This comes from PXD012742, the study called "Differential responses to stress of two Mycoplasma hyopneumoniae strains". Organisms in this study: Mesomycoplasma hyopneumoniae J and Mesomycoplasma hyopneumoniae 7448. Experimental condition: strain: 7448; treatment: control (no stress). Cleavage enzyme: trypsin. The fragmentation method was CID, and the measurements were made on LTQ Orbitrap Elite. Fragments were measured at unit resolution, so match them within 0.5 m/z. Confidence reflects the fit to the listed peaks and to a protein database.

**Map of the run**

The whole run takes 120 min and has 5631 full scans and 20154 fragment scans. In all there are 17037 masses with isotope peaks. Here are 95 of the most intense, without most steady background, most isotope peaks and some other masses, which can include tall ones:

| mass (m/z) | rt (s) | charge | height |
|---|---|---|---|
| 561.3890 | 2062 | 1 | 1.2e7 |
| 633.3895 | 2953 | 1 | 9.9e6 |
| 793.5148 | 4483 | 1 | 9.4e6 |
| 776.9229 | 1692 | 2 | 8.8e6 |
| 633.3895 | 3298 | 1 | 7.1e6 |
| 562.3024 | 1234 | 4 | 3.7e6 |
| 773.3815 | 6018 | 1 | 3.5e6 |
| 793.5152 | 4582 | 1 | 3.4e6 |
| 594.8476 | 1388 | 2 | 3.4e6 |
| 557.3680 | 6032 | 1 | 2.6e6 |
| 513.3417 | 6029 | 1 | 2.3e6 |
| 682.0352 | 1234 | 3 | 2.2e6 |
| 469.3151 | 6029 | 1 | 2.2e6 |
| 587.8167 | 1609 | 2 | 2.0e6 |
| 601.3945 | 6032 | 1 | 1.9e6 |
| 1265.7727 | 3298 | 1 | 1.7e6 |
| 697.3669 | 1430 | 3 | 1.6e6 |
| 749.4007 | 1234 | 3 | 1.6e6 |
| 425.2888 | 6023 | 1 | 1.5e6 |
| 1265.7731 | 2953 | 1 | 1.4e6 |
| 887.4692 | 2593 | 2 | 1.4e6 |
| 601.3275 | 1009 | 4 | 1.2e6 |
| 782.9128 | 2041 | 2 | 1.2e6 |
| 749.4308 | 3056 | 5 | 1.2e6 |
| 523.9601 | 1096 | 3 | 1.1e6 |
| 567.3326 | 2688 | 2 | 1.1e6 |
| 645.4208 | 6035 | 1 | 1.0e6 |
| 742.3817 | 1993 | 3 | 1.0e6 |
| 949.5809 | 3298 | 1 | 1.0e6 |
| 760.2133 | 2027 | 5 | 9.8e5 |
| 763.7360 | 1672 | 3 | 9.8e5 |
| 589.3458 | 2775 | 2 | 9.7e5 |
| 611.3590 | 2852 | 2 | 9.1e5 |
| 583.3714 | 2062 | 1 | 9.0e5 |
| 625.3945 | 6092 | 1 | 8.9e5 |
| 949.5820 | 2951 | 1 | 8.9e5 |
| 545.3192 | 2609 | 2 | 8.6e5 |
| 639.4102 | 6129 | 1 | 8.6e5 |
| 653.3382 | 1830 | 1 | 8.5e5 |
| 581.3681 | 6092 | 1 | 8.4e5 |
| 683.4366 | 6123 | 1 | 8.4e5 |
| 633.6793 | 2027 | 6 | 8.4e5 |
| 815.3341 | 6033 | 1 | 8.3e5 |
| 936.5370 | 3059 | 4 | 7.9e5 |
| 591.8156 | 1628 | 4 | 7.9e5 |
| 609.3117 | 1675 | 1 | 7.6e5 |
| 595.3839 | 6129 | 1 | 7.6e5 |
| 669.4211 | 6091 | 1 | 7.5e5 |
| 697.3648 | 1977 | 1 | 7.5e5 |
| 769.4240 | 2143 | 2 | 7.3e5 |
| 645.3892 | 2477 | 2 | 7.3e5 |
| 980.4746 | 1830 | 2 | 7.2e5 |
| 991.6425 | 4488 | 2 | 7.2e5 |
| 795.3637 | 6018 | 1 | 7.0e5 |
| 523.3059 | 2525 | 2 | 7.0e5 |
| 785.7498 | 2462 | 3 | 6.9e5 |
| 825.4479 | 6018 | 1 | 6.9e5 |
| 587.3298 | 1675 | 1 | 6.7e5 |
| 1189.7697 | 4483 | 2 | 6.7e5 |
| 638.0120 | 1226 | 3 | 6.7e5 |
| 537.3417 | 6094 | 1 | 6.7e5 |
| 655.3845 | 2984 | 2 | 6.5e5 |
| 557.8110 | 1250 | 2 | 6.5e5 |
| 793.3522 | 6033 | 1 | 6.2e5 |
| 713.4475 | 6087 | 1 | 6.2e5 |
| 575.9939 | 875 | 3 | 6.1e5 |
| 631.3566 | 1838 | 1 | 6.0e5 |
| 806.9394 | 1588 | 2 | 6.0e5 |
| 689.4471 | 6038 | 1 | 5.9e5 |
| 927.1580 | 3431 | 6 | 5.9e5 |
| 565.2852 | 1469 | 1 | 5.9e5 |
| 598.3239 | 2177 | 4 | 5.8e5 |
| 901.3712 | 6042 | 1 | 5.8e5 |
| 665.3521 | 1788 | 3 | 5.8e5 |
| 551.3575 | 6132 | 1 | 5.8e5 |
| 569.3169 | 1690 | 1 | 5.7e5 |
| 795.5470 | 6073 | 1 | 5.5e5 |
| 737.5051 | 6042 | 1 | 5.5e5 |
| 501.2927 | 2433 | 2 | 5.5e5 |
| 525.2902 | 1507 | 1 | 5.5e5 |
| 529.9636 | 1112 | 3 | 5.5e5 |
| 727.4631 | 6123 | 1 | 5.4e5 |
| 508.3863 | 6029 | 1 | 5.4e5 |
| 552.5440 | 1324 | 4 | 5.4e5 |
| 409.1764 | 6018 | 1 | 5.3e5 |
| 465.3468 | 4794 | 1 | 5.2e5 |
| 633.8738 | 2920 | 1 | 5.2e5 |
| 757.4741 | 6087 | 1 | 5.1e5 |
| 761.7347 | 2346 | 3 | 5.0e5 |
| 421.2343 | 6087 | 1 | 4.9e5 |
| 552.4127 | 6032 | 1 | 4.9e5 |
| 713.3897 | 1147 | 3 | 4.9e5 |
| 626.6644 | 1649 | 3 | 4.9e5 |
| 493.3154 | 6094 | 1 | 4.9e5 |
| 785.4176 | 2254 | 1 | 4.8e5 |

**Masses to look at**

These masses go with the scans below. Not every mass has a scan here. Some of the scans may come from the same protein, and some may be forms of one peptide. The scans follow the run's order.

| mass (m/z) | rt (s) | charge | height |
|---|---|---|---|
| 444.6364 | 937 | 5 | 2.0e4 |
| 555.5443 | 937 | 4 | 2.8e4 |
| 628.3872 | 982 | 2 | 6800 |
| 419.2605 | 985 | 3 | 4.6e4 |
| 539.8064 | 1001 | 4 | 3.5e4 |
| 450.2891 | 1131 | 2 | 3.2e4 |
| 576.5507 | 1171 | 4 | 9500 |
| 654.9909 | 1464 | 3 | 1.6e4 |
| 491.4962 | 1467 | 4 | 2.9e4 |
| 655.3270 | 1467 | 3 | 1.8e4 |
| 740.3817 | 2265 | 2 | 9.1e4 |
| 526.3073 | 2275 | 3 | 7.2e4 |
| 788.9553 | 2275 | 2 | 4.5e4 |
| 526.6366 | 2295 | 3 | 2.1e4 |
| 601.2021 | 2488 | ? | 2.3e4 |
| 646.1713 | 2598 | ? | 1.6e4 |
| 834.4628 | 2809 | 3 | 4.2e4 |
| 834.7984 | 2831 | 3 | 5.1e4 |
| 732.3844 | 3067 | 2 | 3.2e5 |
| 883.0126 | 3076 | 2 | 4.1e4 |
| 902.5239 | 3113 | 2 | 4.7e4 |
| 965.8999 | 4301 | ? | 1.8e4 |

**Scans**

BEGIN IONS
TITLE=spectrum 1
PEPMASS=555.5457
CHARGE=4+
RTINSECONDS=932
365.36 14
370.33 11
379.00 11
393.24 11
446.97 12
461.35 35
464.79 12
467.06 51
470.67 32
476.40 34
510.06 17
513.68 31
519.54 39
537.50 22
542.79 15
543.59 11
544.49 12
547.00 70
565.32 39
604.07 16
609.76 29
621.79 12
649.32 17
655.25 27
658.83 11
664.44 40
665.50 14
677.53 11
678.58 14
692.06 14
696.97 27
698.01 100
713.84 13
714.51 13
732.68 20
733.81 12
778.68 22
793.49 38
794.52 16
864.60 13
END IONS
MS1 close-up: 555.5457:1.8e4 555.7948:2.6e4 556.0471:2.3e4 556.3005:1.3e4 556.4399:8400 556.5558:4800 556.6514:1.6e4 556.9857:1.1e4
Annotation:
393.24 → y3
565.32 → y5
664.44 → y6
793.49 → y7
864.60 → y8
732.68 → y13²⁺
655.25 → y17³⁺
698.01 → y18³⁺
379.00 → b6²⁺
621.79 → b10²⁺
678.58 → b11²⁺
713.84 → b12²⁺
476.40 → b12³⁺
778.68 → b13²⁺
519.54 → b13³⁺
665.50 → y6+i
794.52 → y7+i
Best match: KKFNTHDEKNLAEVGDFVK
Certainty: 0.99
From: Small ribosomal subunit protein uS17 (rpsQ, Q4A8I0)

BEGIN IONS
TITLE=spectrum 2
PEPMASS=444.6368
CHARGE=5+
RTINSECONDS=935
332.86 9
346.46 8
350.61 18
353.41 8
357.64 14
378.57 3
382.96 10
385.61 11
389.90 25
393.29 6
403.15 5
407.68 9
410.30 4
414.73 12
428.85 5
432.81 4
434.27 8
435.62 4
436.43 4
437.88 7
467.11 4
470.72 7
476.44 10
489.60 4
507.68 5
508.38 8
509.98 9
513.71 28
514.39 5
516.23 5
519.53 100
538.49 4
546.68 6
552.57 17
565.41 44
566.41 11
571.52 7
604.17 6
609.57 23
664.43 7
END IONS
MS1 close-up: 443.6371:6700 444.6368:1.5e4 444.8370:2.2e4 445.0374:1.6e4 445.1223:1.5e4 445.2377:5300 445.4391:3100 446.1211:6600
Same neutral mass as scan 1, at another charge and at about the same time. Shared peaks include that scan's b13³⁺, y3, y5 and y6.
Annotation:
393.29 → y3
508.38 → y4
565.41 → y5
664.43 → y6
332.86 → y6²⁺
519.53 → b13³⁺
552.57 → b14³⁺
566.41 → y5+i
Best match: KKFNTHDEKNLAEVGDFVK
Certainty: 0.99
From: Small ribosomal subunit protein uS17 (rpsQ, Q4A8I0)

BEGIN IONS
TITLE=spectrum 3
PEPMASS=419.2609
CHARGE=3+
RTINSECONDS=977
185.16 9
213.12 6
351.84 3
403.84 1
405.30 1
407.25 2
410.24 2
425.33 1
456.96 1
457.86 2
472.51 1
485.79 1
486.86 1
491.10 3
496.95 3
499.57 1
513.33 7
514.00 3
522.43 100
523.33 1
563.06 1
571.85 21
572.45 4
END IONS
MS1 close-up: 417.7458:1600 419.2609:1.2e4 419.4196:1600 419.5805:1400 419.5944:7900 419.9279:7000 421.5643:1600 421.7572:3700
Annotation:
351.84 → y6²⁺
457.86 → y8²⁺
522.43 → y9²⁺
571.85 → y10²⁺
213.12 → b2
513.33 → y9-H2O²⁺
185.16 → a2
Best match: LVEVLQKKGEI
Certainty: 0.99
From: Small ribosomal subunit protein uS17 (rpsQ, Q4A8I0)

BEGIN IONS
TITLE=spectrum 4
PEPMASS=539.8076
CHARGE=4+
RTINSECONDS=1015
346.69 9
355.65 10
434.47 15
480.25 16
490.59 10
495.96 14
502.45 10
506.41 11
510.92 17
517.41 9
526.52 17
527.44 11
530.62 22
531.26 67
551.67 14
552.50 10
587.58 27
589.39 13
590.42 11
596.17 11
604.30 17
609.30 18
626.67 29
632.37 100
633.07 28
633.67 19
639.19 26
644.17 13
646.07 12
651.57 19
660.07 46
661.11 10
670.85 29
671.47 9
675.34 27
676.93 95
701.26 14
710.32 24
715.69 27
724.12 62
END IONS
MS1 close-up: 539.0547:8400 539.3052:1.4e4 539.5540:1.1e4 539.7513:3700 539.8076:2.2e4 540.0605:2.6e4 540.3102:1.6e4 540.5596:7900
Annotation:
480.25 → y4
609.30 → y5
710.32 → y6
676.93 → y17³⁺
506.41 → b8²⁺
660.07 → b11²⁺
724.12 → b12²⁺
Best match: KLEQNLERPPLKTEVFSK
Certainty: 0.99
From: DNA polymerase III subunit gamma/tau (dnaX, Q4A8A9)

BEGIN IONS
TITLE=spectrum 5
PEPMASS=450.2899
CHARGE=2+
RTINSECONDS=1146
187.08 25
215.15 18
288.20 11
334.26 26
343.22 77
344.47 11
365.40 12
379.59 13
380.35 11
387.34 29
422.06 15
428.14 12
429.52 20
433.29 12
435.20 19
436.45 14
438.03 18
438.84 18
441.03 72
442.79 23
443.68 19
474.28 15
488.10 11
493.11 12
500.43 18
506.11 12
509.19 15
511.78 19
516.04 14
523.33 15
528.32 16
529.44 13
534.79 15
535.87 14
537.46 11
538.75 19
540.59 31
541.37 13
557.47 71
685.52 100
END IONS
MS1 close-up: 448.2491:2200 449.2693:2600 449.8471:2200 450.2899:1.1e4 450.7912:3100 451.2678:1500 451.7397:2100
Annotation:
288.20 → y2
387.34 → y3
500.43 → y4
557.47 → y5
685.52 → y6
215.15 → b2
343.22 → b3
441.03 → parent-H2O²⁺
Best match: TLQGIVIR
Certainty: 0.98
From: Small ribosomal subunit protein uS17 (rpsQ, Q4A8I0)

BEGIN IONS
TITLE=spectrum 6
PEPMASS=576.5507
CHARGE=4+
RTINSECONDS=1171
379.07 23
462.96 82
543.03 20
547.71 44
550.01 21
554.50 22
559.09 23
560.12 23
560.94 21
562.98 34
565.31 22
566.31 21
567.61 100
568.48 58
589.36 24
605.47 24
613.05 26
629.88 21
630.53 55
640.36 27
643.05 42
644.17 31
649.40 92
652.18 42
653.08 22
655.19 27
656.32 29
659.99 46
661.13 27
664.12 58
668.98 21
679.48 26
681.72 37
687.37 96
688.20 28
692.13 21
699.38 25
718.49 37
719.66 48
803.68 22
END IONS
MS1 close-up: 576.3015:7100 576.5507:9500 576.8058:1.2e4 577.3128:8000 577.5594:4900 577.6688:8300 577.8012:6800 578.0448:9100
Annotation:
718.49 → y6
649.40 → y17³⁺
687.37 → y18³⁺
655.19 → b12²⁺
719.66 → b13²⁺ or b19³⁺
Best match: DKNPVKEVQVGNEFGTHIYK via the M+1 peak
Certainty: 0.25
Other contenders: DKNPVKEVQVGN[Deamidated]EFGTHIYK 0.10; DKN[Deamidated]PVKEVQVGNEFGTHIYK 0.10; DKNPVKEVQ[Deamidated]VGNEFGTHIYK 0.10; none of these 0.45
From: Translation initiation factor IF-2 (infB, Q4A7E2), if the peptide is right

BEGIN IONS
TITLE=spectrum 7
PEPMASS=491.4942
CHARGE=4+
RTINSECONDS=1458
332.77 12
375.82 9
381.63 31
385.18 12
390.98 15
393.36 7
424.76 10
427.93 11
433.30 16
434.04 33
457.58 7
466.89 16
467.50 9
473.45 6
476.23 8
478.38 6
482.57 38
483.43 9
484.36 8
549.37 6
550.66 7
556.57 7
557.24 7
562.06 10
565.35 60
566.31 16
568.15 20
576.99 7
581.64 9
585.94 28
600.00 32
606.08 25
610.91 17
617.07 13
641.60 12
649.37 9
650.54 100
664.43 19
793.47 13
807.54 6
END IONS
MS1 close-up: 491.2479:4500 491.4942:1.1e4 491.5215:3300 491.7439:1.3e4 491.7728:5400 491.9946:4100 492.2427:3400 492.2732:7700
Against scan 2, the neutral mass is about 256.20 Da lighter. The peaks in common include scan 2's y3, y5, y6 and y6²⁺. Shifted by that mass, divided by the ion's charge: that scan's b13³⁺ to 434.04 (b11³⁺ here).
Annotation:
393.36 → y3
565.35 → y5
664.43 → y6
332.77 → y6²⁺
793.47 → y7
550.66 → b9²⁺
585.94 → b10²⁺
650.54 → b11²⁺
434.04 → b11³⁺
576.99 → b10-H2O²⁺
566.31 → y5+i
Best match: FNTHDEKNLAEVGDFVK
Certainty: 0.90
From: Small ribosomal subunit protein uS17 (rpsQ, Q4A8I0)

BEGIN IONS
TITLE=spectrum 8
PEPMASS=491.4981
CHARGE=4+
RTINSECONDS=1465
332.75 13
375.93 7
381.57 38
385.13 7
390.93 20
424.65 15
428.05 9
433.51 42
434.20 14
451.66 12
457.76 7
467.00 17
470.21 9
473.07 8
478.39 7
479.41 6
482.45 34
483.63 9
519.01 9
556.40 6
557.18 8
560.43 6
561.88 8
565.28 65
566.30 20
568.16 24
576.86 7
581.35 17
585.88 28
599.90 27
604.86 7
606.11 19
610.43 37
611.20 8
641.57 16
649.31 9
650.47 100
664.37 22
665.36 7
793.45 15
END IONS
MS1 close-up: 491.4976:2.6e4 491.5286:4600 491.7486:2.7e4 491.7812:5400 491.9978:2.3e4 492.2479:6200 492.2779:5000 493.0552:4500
The same precursor as scan 7 and at about the same time. The peaks in common include that scan's b10²⁺, b11²⁺, b11³⁺, y5, y6, y6²⁺ and y7.
Annotation:
565.28 → y5
664.37 → y6
332.75 → y6²⁺
793.45 → y7
610.43 → y11²⁺
568.16 → y15³⁺
585.88 → b10²⁺
650.47 → b11²⁺
434.20 → b11³⁺
576.86 → b10-H2O²⁺
566.30 → y5+i
665.36 → y6+i
Best match: FNTHDEKNLAEVGDFVK
Certainty: 0.90
From: Small ribosomal subunit protein uS17 (rpsQ, Q4A8I0)

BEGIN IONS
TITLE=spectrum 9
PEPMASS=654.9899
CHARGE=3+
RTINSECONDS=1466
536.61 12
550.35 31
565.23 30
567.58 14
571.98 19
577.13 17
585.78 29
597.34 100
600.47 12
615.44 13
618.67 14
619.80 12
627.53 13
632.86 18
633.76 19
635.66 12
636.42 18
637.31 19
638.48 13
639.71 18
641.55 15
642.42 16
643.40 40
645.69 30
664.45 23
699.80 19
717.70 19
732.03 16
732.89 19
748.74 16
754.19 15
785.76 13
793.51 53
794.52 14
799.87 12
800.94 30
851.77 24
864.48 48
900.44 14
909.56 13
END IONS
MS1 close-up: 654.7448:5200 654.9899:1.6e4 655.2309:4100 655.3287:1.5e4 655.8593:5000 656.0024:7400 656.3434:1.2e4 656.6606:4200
The same neutral mass as scan 7, in a different charge state and at about the same time. Shared peaks include scan 7's b9²⁺, b10²⁺, y5, y6 and y7.
Annotation:
565.23 → y5
664.45 → y6
793.51 → y7
864.48 → y8
800.94 → y14²⁺
851.77 → y15²⁺
615.44 → b5
550.35 → b9²⁺
585.78 → b10²⁺
699.80 → b12²⁺
597.34 → b5-H2O
794.52 → y7+i
Best match: FNTHDEKNLAEVGDFVK
Certainty: 0.99
From: Small ribosomal subunit protein uS17 (rpsQ, Q4A8I0)

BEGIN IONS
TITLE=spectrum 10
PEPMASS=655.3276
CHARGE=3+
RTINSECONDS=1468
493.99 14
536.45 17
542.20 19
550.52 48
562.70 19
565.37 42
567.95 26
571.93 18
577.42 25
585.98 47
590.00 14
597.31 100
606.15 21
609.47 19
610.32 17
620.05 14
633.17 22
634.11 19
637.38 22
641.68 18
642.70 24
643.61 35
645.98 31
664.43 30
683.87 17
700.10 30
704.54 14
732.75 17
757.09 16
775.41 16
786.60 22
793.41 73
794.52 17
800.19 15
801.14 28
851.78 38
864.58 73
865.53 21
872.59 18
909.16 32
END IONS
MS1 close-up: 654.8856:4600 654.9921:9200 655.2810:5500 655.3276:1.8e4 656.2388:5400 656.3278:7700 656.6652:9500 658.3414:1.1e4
Annotation:
565.37 → y5
664.43 → y6
793.41 → y7
864.58 → y8
732.75 → y13²⁺
801.14 → y14²⁺
851.78 → y15²⁺
872.59 → b7
493.99 → b8²⁺
550.52 → b9²⁺
585.98 → b10²⁺
700.10 → b12²⁺
909.16 → b16²⁺
775.41 → y7-H2O
597.31 → b5-H2O
794.52 → y7+i
865.53 → y8+i
Best match: FNTHDEKNLAEVGDFVK via the M+1 peak
Certainty: 0.80
Other contenders: FN[Deamidated]THDEKNLAEVGDFVK 0.10; FNTHDEKN[Deamidated]LAEVGDFVK 0.05
From: Small ribosomal subunit protein uS17 (rpsQ, Q4A8I0)

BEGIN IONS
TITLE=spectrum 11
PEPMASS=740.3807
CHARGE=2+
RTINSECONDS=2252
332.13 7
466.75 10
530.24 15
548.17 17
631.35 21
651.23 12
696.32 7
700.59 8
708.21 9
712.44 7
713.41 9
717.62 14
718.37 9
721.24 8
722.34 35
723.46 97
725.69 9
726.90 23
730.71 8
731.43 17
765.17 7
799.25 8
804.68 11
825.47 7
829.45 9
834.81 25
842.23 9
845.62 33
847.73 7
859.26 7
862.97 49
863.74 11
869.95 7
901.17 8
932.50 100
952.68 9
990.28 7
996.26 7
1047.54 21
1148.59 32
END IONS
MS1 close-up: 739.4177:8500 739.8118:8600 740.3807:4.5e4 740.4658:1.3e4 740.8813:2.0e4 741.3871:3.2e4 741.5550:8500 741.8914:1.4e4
Annotation:
651.23 → y5
722.34 → y6
932.50 → y8
466.75 → y8²⁺
1047.54 → y9
1148.59 → y10
631.35 → y11²⁺
332.13 → b3
548.17 → b5
829.45 → b8
530.24 → b5-H2O
731.43 → parent-H2O²⁺
Best match: AFITDPIADM[Oxidation]LTR
Certainty: 0.99
From: Small ribosomal subunit protein uS8 (rpsH, Q4A8I5)

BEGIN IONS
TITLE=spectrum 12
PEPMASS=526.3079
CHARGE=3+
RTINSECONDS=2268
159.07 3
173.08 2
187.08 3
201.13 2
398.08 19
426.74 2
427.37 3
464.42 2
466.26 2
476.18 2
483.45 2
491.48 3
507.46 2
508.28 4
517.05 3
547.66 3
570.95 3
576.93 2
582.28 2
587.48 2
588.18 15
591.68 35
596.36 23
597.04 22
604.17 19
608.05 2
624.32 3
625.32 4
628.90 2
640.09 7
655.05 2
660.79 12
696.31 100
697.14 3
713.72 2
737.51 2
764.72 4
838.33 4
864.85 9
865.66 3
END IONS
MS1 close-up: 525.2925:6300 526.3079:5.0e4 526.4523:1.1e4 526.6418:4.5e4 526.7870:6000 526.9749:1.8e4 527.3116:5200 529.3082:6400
Annotation:
737.51 → y6
604.17 → y10²⁺
660.79 → y11²⁺
696.31 → y12²⁺
187.08 → b2
159.07 → a2
Best match: SVAIIDKIYQDAIK
Certainty: 0.90
From: L-lactate dehydrogenase (ldh, Q4A8M8)

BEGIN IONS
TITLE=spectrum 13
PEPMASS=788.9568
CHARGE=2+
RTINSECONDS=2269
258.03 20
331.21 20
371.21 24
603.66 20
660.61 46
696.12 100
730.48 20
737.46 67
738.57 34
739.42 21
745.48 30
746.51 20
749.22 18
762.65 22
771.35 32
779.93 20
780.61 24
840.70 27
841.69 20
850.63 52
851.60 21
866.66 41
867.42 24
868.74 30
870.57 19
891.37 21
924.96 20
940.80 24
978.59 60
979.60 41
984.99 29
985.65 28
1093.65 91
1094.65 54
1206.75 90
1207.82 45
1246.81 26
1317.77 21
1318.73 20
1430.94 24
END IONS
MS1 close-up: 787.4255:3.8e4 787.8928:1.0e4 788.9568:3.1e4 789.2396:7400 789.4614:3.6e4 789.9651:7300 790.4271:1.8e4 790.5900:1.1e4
Same neutral mass as scan 12, at another charge and at about the same time. The peaks in common include scan 12's y6, y11²⁺ and y12²⁺.
Annotation:
331.21 → y3
737.46 → y6
850.63 → y7
978.59 → y8
1093.65 → y9
1206.75 → y10
660.61 → y11²⁺
696.12 → y12²⁺
745.48 → y13²⁺
258.03 → b3
371.21 → b4
840.70 → b8
1246.81 → b11
1317.77 → b12
1430.94 → b13
985.65 → b9-H2O
779.93 → parent-H2O²⁺
738.57 → y6+i
851.60 → y7+i
979.60 → y8+i
1094.65 → y9+i
1207.82 → y10+i
1318.73 → b12+i
Best match: SVAIIDKIYQDAIK
Certainty: 0.99
From: L-lactate dehydrogenase (ldh, Q4A8M8)

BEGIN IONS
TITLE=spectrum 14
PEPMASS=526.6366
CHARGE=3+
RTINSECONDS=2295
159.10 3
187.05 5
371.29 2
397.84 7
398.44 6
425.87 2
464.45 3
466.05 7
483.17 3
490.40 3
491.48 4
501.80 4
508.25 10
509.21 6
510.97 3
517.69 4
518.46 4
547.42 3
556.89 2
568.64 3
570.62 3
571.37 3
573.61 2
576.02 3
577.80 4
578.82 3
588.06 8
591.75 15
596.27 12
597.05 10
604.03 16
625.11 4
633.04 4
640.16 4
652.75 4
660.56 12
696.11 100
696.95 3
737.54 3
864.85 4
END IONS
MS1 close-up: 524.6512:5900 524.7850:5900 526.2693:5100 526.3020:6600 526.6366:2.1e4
Annotation:
425.87 → y7²⁺
547.42 → y9²⁺
604.03 → y10²⁺
660.56 → y11²⁺
696.11 → y12²⁺
187.05 → b2
371.29 → b4
159.10 → a2
Best match: SVAIIDKIYQDAIK via the M+1 peak
Certainty: 0.90
From: L-lactate dehydrogenase (ldh, Q4A8M8)

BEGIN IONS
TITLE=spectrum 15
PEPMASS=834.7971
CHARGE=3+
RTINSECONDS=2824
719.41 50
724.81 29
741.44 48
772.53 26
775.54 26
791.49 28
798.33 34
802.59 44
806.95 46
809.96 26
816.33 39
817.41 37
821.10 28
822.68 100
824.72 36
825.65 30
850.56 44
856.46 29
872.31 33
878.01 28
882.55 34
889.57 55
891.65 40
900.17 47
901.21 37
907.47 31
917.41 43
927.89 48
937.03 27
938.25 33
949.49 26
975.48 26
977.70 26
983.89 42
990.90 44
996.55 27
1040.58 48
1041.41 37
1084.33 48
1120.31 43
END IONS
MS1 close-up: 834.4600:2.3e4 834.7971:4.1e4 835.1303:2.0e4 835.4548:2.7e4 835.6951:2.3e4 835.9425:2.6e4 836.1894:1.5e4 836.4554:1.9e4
Annotation:
719.41 → y7
889.57 → y9
990.90 → y19²⁺
1120.31 → y22²⁺
850.56 → b8
806.95 → b15²⁺
927.89 → b18²⁺
1040.58 → b20²⁺
1084.33 → b21²⁺
Best match: VYTSASKIPFVQSGFGIAILSTSK via the M+1 peak
Certainty: 0.90
From: Small ribosomal subunit protein uS8 (rpsH, Q4A8I5)

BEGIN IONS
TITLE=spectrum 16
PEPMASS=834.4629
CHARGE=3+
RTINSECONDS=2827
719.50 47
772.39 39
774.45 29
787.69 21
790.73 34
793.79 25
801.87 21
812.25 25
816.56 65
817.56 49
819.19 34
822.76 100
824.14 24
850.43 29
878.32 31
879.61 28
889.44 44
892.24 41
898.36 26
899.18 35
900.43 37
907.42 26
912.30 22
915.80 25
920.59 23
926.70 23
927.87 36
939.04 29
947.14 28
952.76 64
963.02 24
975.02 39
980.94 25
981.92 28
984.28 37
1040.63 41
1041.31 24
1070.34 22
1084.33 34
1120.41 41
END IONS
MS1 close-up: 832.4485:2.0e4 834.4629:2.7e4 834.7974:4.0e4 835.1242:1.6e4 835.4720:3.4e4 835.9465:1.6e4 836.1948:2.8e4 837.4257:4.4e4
Annotation:
719.50 → y7
889.44 → y9
947.14 → y18²⁺
1120.41 → y22²⁺
850.43 → b8
892.24 → b17²⁺
927.87 → b18²⁺
984.28 → b19²⁺
1040.63 → b20²⁺
1084.33 → b21²⁺
Best match: VYTSASKIPFVQSGFGIAILSTSK
Certainty: 0.90
From: Small ribosomal subunit protein uS8 (rpsH, Q4A8I5)

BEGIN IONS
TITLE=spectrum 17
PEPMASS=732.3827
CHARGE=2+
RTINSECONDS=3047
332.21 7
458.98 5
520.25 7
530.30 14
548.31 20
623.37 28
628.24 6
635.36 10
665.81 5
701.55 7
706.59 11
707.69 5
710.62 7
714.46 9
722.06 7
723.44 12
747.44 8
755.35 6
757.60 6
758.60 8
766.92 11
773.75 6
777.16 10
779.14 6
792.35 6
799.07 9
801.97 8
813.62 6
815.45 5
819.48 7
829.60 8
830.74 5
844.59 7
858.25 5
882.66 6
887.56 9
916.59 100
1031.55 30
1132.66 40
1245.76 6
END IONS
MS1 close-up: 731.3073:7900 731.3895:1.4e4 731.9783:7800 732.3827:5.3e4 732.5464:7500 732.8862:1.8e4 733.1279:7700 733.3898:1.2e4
Relative to scan 11, this peptide measures about 16.00 Da lighter. Shared peaks include that scan's b3, b5 and b8. Shifted by that mass, divided by the ion's charge: that scan's y5 to 635.36, y6 to 706.59, y8 to 916.59, y8²⁺ to 458.98, y9 to 1031.55.
Annotation:
635.36 → y5
706.59 → y6
819.48 → y7
916.59 → y8
458.98 → y8²⁺
1031.55 → y9
1132.66 → y10
1245.76 → y11
623.37 → y11²⁺
332.21 → b3
548.31 → b5
758.60 → b7
829.60 → b8
530.30 → b5-H2O
723.44 → parent-H2O²⁺
707.69 → y6+i
Best match: AFITDPIADMLTR
Certainty: 0.99
From: Small ribosomal subunit protein uS8 (rpsH, Q4A8I5)

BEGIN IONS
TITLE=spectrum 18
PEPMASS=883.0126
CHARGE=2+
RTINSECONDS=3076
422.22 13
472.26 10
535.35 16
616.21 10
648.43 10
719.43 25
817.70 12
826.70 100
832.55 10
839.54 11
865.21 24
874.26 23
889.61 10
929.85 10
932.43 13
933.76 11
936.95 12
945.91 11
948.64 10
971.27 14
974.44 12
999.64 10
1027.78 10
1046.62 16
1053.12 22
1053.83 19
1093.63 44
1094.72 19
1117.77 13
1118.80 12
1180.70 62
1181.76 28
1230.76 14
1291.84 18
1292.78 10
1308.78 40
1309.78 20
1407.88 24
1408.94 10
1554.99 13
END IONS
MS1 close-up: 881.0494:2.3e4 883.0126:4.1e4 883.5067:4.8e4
Annotation:
422.22 → y4
535.35 → y5
648.43 → y6
719.43 → y7
832.55 → y8
889.61 → y9
1093.63 → y11
1180.70 → y12
1308.78 → y13
1407.88 → y14
1554.99 → y15
826.70 → y16²⁺
1046.62 → b10
1117.77 → b11
1230.76 → b12
874.26 → parent-H2O²⁺
1094.72 → y11+i
1181.76 → y12+i
1309.78 → y13+i
1408.94 → y14+i
Best match: IPFVQSGFGIAILSTSK
Certainty: 0.90
From: Small ribosomal subunit protein uS8 (rpsH, Q4A8I5)

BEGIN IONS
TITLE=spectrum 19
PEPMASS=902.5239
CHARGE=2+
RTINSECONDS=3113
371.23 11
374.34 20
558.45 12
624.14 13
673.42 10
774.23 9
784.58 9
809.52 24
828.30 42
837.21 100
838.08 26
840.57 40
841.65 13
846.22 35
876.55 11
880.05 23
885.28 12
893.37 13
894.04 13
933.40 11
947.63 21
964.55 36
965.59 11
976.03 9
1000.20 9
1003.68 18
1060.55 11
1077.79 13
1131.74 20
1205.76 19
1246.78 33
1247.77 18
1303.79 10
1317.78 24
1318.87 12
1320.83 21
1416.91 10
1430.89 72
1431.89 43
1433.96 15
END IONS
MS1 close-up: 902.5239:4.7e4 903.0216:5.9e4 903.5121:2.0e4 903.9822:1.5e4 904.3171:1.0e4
Against scan 12, the neutral mass is about 227.13 Da heavier. Shifted by that mass, divided by the ion's charge: that scan's y6 to 964.55 (y8 here), y11²⁺ to 774.23 (y13²⁺ here), y12²⁺ to 809.52 (y14²⁺ here).
Annotation:
374.34 → y3
558.45 → y5
673.42 → y6
964.55 → y8
1077.79 → y9
1205.76 → y10
1320.83 → y11
1433.96 → y12
774.23 → y13²⁺
809.52 → y14²⁺
371.23 → b4
840.57 → b8
1003.68 → b9
1131.74 → b10
1246.78 → b11
624.14 → b11²⁺
1317.78 → b12
1430.89 → b13
837.21 → b15²⁺
784.58 → y7-NH3
947.63 → y8-NH3
1303.79 → y11-NH3
1416.91 → y12-NH3
841.65 → b8+i
965.59 → y8+i
1247.77 → b11+i
1318.87 → b12+i
1431.89 → b13+i
Best match: SVAIIDKIYQDAIKNI
Certainty: 0.99
From: L-lactate dehydrogenase (ldh, Q4A8M8)

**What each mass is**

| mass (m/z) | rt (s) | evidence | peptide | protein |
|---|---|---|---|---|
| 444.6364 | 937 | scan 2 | KKFNTHDEKNLAEVGDFVK | rpsQ |
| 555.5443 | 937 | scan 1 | KKFNTHDEKNLAEVGDFVK | rpsQ |
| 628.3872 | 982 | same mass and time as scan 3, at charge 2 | LVEVLQKKGEI | rpsQ |
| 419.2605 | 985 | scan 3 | LVEVLQKKGEI | rpsQ |
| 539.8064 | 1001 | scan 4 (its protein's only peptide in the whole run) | KLEQNLERPPLKTEVFSK | dnaX (rests on one peptide) |
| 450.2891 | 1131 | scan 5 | TLQGIVIR | rpsQ |
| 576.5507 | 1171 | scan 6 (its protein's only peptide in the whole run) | DKNPVKEVQVGNEFGTHIYK via the M+1 peak (only a guess) | infB, if the peptide is right (rests on one peptide) |
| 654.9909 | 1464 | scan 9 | FNTHDEKNLAEVGDFVK | rpsQ |
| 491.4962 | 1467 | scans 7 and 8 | FNTHDEKNLAEVGDFVK | rpsQ |
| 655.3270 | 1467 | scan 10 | FNTHDEKNLAEVGDFVK via the M+1 peak (uncertain) | rpsQ |
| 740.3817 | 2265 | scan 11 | AFITDPIADM[Oxidation]LTR | rpsH |
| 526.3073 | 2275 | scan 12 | SVAIIDKIYQDAIK | ldh |
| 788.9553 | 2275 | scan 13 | SVAIIDKIYQDAIK | ldh |
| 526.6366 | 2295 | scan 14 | SVAIIDKIYQDAIK via the M+1 peak | ldh |
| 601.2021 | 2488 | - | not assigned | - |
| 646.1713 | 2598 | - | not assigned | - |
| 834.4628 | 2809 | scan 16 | VYTSASKIPFVQSGFGIAILSTSK | rpsH |
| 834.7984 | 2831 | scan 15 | VYTSASKIPFVQSGFGIAILSTSK via the M+1 peak | rpsH |
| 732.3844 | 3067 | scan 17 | AFITDPIADMLTR | rpsH |
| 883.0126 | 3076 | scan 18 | IPFVQSGFGIAILSTSK | rpsH |
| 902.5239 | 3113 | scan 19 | SVAIIDKIYQDAIKNI | ldh |
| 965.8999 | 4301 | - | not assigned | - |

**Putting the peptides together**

- Scans 1, 2, 3, 5, 7, 8, 9 and 10: 4 peptides of Small ribosomal subunit protein uS17 (rpsQ, Q4A8I0). These scans cover residues 18-25, 52-70 and 85-95 of its 95 residues.
- Scans 11, 15, 16, 17 and 18: 3 peptides of Small ribosomal subunit protein uS8 (rpsH, Q4A8I5). These scans cover residues 2-14 and 86-109 of its 131 residues.
- Scans 12, 13, 14 and 19: 2 peptides of L-lactate dehydrogenase (ldh, Q4A8M8). These scans cover residues 300-315 of its 315 residues.